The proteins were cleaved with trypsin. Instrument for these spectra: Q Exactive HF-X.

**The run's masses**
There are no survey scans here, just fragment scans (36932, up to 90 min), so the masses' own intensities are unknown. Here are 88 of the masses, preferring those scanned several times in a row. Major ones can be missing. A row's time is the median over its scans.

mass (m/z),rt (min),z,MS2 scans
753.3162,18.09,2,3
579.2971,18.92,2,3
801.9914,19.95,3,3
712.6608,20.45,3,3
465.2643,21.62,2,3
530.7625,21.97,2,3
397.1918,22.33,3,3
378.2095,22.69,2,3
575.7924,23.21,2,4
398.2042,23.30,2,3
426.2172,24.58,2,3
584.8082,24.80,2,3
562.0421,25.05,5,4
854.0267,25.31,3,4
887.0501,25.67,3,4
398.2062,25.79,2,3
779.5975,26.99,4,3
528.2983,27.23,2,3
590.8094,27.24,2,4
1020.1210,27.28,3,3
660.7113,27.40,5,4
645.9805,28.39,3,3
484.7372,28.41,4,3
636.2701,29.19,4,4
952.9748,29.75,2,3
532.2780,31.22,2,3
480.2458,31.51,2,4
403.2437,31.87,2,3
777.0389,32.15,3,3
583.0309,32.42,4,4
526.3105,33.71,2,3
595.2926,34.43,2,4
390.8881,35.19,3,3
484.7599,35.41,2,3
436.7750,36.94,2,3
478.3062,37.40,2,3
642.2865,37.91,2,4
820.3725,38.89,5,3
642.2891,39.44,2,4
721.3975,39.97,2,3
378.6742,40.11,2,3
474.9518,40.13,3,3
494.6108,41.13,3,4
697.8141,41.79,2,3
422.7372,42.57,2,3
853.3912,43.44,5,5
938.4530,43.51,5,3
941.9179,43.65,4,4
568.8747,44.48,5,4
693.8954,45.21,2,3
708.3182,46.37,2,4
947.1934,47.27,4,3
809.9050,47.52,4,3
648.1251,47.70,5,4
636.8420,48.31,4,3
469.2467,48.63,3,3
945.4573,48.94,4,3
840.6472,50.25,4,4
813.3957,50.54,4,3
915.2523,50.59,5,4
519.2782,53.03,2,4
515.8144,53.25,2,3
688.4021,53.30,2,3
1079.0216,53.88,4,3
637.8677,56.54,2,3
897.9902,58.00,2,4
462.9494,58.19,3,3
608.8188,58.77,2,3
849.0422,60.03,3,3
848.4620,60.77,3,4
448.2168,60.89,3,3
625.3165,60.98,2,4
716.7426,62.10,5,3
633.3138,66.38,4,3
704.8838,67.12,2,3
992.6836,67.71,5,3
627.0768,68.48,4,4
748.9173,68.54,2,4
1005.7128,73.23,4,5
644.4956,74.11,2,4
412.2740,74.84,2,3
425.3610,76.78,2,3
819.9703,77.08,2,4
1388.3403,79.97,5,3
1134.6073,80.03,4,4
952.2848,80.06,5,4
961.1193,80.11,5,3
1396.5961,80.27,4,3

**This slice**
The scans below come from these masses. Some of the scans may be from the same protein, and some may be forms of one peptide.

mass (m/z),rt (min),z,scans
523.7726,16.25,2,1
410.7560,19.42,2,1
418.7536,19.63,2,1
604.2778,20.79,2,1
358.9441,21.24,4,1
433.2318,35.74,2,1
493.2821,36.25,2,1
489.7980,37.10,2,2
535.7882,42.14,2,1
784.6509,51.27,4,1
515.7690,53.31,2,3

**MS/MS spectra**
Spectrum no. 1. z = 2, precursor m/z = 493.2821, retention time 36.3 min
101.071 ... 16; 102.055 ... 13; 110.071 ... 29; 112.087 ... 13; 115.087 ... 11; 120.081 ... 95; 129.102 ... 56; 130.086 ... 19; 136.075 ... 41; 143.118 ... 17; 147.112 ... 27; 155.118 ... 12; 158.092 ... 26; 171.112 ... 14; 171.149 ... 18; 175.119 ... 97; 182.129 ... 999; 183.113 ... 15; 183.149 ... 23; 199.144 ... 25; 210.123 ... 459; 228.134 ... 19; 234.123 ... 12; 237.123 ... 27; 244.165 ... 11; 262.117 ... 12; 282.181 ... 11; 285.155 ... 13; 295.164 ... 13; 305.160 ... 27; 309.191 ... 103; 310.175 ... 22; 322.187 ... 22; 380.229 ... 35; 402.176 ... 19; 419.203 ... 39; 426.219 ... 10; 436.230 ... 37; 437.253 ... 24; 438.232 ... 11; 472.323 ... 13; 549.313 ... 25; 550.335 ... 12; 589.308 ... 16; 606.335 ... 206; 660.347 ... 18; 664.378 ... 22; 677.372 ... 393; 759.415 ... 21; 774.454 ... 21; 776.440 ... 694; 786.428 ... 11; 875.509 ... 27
ID: unassigned

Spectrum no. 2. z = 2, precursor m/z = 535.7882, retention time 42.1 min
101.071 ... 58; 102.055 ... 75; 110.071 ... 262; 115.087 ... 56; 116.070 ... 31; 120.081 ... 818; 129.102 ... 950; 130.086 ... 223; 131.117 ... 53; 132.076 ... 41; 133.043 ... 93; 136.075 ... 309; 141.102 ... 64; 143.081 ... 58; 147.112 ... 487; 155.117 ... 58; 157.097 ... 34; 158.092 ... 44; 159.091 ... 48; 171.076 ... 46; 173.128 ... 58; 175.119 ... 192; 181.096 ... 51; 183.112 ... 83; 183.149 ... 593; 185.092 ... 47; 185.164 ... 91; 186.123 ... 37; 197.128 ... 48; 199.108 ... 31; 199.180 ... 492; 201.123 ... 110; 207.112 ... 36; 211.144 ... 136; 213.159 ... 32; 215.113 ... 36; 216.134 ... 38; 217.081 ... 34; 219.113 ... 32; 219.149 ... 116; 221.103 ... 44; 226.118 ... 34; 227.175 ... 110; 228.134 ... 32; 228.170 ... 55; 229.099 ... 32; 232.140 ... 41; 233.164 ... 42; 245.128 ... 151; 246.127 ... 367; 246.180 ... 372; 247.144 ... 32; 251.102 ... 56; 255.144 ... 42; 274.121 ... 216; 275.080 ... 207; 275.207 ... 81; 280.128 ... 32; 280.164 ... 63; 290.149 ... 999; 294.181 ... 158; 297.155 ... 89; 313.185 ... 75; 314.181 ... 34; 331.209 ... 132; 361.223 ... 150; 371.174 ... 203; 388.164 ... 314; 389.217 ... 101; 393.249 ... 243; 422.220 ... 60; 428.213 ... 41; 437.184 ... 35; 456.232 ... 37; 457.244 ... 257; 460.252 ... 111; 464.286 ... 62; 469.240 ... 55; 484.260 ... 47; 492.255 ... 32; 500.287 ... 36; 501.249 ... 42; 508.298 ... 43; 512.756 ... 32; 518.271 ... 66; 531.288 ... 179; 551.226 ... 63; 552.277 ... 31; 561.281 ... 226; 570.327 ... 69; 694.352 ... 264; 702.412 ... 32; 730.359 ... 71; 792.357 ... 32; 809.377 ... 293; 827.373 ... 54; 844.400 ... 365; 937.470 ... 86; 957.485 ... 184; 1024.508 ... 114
ID: ILNC[+57.0215]IYFK
Confidence in the match: fairly confident
Assignments:
  120.08 imm. F
  129.10 y(1)-H2O
  130.09 y(1)-NH3
  133.04 imm. C(cam)
  136.08 imm. Y
  147.11 y(1)
  199.18 a(2)
  227.18 b(2)
  294.18 y(2)
  388.16 int(LNC[+57.0215])
  437.18 int(C[+57.0215]IY)
  457.24 y(3)
  501.25 b(4)
  551.23 int(NC[+57.0215]IY)
  570.33 y(4)
  730.36 y(5)
  827.37 y(6)-NH3
  844.40 y(6)
  957.49 y(7)

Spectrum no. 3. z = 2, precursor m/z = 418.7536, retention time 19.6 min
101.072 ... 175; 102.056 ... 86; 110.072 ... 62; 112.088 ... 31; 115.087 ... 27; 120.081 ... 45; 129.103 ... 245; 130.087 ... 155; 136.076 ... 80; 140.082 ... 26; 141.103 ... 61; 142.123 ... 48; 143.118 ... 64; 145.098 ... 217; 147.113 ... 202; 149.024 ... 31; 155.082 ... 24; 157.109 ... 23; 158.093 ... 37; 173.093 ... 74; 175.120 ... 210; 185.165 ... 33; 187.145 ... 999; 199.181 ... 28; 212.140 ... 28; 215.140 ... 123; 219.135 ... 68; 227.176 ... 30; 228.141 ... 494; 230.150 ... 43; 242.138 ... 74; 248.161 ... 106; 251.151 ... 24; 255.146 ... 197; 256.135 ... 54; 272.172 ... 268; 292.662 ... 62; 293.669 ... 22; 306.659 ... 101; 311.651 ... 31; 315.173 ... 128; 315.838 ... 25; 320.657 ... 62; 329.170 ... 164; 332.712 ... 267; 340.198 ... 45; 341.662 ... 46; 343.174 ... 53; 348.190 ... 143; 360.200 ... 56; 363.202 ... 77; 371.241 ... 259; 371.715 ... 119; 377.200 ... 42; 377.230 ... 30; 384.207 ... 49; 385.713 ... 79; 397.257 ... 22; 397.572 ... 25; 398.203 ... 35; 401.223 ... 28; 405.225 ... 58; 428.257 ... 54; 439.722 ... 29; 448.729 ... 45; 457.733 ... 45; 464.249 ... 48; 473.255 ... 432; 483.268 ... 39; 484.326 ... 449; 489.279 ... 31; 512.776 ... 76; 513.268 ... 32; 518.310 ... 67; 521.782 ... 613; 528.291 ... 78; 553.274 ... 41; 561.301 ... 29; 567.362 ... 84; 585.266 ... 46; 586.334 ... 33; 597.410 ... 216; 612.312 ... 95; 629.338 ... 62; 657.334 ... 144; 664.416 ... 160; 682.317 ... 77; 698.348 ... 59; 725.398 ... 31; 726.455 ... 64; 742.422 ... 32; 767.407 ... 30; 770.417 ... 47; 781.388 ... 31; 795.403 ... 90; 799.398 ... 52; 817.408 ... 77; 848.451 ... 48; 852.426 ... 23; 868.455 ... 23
ID: TAPGLHLK
Confidence in the match: tentative
Assignments:
  110.07 imm. H
  129.10 y(1)-H2O
  130.09 y(1)-NH3
  145.10 a(2)
  147.11 y(1)
  155.08 b(2)-H2O
  173.09 b(2)
  332.71 y(6)^2
  397.26 y(3)
  567.36 y(5)
  664.42 y(6)

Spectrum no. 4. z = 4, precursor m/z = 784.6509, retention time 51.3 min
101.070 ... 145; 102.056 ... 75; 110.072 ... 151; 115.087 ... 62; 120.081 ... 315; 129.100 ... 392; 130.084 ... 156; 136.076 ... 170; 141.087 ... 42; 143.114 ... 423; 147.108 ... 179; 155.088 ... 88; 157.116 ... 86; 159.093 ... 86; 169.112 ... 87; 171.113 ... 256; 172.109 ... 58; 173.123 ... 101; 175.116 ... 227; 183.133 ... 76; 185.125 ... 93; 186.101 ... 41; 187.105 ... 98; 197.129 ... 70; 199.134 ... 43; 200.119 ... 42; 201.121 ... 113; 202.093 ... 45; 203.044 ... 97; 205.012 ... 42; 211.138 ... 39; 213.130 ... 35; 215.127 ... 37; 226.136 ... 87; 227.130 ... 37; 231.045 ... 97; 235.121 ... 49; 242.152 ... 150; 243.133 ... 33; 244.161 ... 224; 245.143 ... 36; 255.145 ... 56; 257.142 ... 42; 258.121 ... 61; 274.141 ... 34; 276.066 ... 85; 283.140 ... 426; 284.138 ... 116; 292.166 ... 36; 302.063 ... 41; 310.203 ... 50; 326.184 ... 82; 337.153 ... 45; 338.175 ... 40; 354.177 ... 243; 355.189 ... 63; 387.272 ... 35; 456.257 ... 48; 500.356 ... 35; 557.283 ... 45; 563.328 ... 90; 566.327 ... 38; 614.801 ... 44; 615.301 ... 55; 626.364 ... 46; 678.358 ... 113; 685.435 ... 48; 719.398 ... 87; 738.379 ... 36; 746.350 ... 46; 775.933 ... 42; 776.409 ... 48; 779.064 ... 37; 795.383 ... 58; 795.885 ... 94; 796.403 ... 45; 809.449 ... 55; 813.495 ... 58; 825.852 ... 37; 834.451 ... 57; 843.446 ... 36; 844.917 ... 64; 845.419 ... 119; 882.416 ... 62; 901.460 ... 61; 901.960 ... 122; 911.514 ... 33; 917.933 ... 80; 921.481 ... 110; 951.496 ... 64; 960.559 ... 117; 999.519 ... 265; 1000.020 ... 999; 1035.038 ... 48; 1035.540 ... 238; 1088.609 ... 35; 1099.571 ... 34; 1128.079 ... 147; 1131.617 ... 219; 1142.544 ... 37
ID: unidentified

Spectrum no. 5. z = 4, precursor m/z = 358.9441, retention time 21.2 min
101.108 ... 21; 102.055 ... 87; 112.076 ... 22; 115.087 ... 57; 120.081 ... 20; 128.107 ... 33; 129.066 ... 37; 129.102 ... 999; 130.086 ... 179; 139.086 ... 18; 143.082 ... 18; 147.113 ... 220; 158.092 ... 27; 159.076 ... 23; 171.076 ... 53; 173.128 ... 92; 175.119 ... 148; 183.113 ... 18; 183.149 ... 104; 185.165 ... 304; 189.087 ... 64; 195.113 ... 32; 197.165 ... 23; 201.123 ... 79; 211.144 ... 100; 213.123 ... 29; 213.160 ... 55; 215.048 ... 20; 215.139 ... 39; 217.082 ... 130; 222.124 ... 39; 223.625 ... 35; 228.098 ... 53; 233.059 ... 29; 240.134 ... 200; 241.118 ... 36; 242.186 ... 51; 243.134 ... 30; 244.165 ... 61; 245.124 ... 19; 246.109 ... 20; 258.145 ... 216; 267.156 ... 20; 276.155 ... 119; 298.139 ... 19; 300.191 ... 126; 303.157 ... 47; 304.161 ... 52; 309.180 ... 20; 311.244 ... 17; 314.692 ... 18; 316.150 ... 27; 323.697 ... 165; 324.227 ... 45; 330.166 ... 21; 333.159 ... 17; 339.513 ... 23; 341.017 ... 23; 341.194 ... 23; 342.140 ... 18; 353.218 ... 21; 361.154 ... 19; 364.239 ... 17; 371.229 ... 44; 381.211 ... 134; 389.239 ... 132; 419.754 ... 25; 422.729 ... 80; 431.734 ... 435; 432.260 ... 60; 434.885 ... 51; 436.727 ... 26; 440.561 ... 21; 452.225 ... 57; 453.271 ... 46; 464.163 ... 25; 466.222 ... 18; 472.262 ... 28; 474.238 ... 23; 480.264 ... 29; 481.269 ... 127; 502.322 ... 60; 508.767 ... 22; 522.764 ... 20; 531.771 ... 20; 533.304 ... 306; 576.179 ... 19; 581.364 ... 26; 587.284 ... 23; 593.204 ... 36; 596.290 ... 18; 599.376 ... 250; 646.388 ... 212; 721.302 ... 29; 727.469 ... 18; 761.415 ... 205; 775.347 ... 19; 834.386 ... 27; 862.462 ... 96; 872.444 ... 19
ID: ELYLEDAPLELK
Confidence in the match: fairly confident
Assignments:
  101.11 imm. K
  102.06 a(1)
  129.10 y(1)-H2O
  130.09 y(1)-NH3
  147.11 y(1)
  215.14 a(2)
  242.19 y(2)-H2O
  243.13 b(2)
  300.19 y(5)^2
  371.23 y(3)-H2O
  389.24 y(3)
  502.32 y(4)
  581.36 y(5)-H2O
  599.38 y(5)
  834.39 b(7)

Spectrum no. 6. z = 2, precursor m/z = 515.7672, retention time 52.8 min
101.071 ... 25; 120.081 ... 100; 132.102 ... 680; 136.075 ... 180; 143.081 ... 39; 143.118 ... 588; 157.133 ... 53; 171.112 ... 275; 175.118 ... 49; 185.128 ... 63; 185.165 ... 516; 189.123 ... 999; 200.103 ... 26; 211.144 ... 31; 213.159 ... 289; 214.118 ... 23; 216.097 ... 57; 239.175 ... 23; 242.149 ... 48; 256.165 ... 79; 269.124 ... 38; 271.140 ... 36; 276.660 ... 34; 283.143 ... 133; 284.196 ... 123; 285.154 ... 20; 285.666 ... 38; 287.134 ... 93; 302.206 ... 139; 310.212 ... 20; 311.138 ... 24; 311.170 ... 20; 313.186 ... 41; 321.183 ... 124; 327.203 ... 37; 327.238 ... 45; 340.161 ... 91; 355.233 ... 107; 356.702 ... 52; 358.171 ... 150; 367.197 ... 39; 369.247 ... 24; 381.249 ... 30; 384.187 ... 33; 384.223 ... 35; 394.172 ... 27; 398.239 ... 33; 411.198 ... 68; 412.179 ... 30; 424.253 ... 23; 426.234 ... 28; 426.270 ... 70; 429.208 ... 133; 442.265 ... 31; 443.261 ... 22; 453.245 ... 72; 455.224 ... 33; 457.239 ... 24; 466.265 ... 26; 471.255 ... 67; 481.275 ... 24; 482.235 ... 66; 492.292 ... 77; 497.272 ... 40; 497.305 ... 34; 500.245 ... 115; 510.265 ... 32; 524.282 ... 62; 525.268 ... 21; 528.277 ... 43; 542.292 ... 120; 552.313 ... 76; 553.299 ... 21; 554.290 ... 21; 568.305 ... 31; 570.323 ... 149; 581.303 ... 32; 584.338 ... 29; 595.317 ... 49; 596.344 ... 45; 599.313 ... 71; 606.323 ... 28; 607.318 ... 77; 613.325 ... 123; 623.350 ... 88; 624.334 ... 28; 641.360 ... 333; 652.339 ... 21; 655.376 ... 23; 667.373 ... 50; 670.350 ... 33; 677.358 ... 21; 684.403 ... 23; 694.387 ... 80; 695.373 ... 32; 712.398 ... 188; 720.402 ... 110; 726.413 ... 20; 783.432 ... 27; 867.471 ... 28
ID: GTQAAAVADAR
Confidence in the match: tentative
Assignments:
  101.07 imm. Q
  175.12 y(1)
  269.12 b(3)-H2O
  287.13 b(3)
  340.16 b(4)-H2O
  358.17 b(4)
  411.20 b(5)-H2O
  412.18 b(5)-NH3
  429.21 b(5)
  482.24 b(6)-H2O
  500.25 b(6)
  581.30 b(7)-H2O
  599.31 b(7)
  652.34 b(8)-H2O
  670.35 b(8)

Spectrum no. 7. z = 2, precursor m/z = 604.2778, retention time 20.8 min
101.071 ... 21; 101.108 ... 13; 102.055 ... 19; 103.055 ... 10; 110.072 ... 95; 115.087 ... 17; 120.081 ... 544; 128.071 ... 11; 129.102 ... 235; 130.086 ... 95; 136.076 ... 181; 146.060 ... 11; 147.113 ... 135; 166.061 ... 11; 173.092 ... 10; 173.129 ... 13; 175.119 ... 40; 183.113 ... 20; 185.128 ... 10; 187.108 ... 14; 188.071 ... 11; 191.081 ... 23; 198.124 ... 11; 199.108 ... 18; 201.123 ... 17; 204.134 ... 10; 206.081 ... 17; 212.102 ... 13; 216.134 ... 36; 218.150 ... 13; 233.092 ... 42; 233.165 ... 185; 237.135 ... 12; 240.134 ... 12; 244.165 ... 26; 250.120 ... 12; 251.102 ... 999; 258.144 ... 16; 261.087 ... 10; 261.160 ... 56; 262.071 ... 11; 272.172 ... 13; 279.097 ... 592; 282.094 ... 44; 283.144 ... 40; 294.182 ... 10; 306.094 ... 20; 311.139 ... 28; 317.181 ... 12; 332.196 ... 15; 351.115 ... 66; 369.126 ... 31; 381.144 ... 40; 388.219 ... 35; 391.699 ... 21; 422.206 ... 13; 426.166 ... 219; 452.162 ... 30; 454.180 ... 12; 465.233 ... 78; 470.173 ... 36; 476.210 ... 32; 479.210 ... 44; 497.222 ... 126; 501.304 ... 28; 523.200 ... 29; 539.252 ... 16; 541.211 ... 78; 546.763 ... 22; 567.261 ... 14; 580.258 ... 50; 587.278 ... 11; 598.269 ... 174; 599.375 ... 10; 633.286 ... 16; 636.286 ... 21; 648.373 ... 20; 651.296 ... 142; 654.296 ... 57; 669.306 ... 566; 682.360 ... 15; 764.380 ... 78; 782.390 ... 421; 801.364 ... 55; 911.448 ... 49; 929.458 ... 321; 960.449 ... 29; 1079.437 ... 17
ID: DYFIATC[+119.0041]KK
Confidence in the match: fairly confident
Assignments:
  101.11 imm. K
  120.08 imm. F
  129.10 y(1)-H2O
  130.09 y(1)-NH3
  136.08 imm. Y
  147.11 y(1)
  173.09 int(AT)
  185.13 int(IA)
  233.17 int(FI-CO)
  251.10 a(2)
  261.09 b(2)-H2O
  261.16 int(FI)
  279.10 b(2)
  283.14 int(YF-CO)
  311.14 int(YF)
  332.20 int(FIA)
  351.12 int(C[+119.0041]K)
  391.70 y(6)^2
  426.17 b(3)
  452.16 int(TC[+119.0041]K)
  465.23 y(7)^2
  479.21 y(3)-H2O
  497.22 y(3)
  523.20 int(ATC[+119.0041]K)
  539.25 b(4)
  546.76 y(8)^2
  580.26 y(4)-H2O
  598.27 y(4)
  651.30 y(5)-H2O
  669.31 y(5)
  764.38 y(6)-H2O
  782.39 y(6)
  911.45 y(7)-H2O
  929.46 y(7)

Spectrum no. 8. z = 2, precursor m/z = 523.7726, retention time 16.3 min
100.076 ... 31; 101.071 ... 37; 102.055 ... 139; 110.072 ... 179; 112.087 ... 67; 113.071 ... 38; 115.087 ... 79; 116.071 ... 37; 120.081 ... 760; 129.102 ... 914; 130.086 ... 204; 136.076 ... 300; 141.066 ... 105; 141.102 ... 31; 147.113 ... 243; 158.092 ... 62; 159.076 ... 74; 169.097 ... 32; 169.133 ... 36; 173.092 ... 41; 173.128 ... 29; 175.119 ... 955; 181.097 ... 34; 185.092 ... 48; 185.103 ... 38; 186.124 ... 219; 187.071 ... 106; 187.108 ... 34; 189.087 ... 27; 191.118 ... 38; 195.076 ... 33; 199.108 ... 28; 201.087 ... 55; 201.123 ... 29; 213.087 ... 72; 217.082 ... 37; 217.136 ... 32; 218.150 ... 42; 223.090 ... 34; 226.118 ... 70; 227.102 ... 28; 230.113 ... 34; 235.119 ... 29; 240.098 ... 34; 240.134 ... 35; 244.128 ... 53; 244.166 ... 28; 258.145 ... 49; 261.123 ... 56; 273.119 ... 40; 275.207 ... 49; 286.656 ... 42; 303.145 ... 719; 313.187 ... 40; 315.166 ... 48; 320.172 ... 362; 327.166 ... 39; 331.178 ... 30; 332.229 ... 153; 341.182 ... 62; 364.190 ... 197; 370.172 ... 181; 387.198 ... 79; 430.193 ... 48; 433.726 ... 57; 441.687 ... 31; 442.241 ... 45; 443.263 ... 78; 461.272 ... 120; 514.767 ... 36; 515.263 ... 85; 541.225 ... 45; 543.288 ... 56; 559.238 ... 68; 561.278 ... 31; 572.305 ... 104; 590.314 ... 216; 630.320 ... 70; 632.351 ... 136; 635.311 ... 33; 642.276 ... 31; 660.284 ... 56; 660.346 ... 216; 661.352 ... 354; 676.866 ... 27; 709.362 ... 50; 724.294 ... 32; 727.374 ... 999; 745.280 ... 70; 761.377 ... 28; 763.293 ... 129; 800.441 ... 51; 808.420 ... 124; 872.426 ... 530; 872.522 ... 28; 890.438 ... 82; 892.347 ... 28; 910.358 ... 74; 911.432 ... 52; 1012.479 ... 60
ID: YRPSGVPDR
Confidence in the match: confident
Assignments:
  112.09 imm. R-NH3
  136.08 imm. Y
  158.09 y(1)-NH3
  175.12 y(1)
  185.09 int(PS)
  213.09 int(PD)
  226.12 int(SGV-H2O)
  244.13 int(SGV)
  273.12 y(2)-NH3
  303.15 b(2)-NH3
  320.17 b(2)
  341.18 int(PSGV)
  364.19 y(7)^2
  370.17 y(3)-NH3
  387.20 y(3)
  433.73 y(8)-NH3^2
  442.24 y(8)^2
  514.77 parent-H2O^2
  515.26 parent-NH3^2
  543.29 y(5)
  561.28 b(5)
  630.32 y(6)
  632.35 a(6)
  660.35 b(6)
  709.36 y(7)-H2O
  727.37 y(7)
  872.43 b(8)

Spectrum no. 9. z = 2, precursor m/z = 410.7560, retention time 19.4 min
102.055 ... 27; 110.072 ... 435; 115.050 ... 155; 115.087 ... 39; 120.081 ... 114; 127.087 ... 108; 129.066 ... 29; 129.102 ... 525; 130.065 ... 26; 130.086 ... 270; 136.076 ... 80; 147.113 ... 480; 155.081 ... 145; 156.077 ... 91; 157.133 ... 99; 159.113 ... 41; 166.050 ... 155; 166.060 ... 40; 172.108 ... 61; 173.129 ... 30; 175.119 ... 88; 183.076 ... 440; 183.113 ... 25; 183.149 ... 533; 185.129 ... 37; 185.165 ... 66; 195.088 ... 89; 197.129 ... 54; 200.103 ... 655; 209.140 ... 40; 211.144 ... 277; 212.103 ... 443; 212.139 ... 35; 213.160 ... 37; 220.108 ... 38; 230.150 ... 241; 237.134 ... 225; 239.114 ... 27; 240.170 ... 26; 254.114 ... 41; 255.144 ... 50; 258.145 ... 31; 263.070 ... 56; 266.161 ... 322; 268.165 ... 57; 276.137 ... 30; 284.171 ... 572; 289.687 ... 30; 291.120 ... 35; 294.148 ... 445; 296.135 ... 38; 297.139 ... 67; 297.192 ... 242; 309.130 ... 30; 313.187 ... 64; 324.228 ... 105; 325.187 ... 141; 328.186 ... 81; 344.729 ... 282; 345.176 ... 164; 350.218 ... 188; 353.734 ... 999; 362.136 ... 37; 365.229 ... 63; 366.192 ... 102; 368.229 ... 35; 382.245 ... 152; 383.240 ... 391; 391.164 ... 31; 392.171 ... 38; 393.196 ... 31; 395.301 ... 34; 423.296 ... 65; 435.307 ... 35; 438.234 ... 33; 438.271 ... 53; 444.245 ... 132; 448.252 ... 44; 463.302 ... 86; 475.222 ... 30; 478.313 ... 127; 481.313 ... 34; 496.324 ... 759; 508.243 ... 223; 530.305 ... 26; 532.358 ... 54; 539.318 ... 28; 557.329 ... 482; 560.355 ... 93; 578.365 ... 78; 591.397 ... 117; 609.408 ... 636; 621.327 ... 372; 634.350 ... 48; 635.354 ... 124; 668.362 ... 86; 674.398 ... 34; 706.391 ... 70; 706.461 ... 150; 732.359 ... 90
ID: NPILHVK
Confidence in the match: leaning
Other contenders: NPILVHK (doubtful)
Assignments, taking the likeliest candidate:
  110.07 imm. H
  129.10 y(1)-H2O
  130.09 y(1)-NH3
  147.11 y(1)
  212.10 b(2)
  297.19 a(3)
  324.23 int(PIL)
  325.19 b(3)
  350.22 int(LHV)
  353.73 y(6)^2
  365.23 y(3)-H2O
  383.24 y(3)
  438.27 b(4)
  463.30 int(ILHV)
  478.31 y(4)-H2O
  496.32 y(4)
  560.36 int(PILHV)
  609.41 y(5)
  674.40 b(6)
  706.46 y(6)

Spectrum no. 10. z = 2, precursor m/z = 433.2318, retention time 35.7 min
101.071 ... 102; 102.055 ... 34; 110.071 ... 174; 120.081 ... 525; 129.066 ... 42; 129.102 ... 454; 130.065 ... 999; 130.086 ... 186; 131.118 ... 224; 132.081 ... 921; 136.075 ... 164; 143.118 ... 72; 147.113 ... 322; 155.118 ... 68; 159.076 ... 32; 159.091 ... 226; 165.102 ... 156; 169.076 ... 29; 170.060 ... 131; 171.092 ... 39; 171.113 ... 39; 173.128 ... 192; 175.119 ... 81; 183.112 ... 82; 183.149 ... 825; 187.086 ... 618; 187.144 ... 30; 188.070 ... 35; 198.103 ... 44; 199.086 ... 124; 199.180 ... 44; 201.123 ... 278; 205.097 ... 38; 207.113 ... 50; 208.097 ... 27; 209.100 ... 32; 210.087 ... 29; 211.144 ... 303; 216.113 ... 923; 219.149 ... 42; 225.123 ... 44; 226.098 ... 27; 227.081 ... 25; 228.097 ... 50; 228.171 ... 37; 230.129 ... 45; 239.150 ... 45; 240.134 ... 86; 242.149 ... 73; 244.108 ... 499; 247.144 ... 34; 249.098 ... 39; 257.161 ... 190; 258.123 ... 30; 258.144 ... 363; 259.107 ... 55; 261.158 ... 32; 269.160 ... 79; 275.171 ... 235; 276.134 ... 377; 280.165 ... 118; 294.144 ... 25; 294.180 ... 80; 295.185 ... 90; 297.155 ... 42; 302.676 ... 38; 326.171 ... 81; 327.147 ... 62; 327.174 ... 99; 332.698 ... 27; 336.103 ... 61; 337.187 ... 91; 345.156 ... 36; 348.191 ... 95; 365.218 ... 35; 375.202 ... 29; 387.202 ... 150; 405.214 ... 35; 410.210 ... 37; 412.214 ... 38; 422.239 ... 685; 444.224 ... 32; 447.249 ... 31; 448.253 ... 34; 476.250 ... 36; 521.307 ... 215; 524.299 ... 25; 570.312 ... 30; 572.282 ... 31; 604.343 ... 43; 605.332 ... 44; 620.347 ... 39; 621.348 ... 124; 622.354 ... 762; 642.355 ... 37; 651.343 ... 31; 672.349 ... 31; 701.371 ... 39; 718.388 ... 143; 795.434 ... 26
ID: GWTVFQK
Confidence in the match: confident
Assignments:
  101.07 imm. Q
  120.08 imm. F
  129.10 y(1)-H2O
  130.09 y(1)-NH3
  147.11 y(1)
  159.09 imm. W
  216.11 a(2)
  226.10 b(2)-H2O
  244.11 b(2)
  257.16 y(2)-H2O
  258.14 y(2)-NH3
  261.16 y(4)^2
  275.17 y(2)
  302.68 y(5)-H2O^2
  327.15 b(3)-H2O
  345.16 b(3)
  348.19 int(TVF)
  375.20 int(VFQ)
  387.20 int(WTV)
  405.21 y(3)-NH3
  422.24 y(3)
  444.22 b(4)
  476.25 int(TVFQ)
  521.31 y(4)
  604.34 y(5)-H2O
  605.33 y(5)-NH3
  622.35 y(5)

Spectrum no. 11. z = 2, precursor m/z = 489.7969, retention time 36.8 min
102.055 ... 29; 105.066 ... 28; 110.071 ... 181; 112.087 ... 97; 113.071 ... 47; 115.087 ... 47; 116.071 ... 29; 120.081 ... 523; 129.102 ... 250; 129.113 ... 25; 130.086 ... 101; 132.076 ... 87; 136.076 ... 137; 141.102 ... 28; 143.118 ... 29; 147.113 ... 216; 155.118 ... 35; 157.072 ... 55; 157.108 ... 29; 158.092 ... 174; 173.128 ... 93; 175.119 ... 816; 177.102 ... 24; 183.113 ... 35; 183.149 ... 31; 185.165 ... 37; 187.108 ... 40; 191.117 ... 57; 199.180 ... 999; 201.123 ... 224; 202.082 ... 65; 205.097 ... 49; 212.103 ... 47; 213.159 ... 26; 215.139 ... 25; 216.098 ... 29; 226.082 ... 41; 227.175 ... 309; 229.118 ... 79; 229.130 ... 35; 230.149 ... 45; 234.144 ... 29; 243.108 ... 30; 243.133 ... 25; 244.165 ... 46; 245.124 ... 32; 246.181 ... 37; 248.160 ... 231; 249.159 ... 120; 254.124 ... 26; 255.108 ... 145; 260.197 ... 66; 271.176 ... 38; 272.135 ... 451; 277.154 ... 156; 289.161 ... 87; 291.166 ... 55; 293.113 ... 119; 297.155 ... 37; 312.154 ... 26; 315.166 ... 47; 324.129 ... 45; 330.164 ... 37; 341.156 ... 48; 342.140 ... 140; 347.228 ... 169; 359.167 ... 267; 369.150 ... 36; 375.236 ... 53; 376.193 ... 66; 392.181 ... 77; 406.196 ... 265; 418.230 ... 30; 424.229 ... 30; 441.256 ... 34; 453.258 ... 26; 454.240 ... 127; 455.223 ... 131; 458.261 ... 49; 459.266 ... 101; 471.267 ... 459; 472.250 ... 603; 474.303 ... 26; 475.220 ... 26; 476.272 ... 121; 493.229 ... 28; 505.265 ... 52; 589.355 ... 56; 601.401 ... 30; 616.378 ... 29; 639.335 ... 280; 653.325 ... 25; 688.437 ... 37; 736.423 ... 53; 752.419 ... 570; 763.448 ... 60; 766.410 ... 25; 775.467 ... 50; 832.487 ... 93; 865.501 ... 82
ID: LLYSLIEK
Confidence in the match: tentative
Other contenders: LLLTDYLK (doubtful)
Assignments, taking the likeliest candidate:
  102.06 imm. E
  129.10 y(1)-H2O
  130.09 y(1)-NH3
  136.08 imm. Y
  147.11 y(1)
  199.18 a(2)
  227.18 b(2)
  589.36 y(5)
  752.42 y(6)
  832.49 b(7)
  865.50 y(7)

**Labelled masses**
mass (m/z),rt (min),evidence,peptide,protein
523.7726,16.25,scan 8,YRPSGVPDR,-
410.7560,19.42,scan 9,NPILHVK (uncertain),-
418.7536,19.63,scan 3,TAPGLHLK (only a guess),-
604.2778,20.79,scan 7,DYFIATC[+119.0041]KK,-
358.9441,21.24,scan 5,ELYLEDAPLELK,-
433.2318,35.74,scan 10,GWTVFQK,FGG
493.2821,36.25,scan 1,no label,-
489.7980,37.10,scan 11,LLYSLIEK (uncertain),-
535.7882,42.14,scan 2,ILNC[+57.0215]IYFK,SERPIND1
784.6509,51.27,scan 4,no label,-
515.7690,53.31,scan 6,GTQAAAVADAR (uncertain),-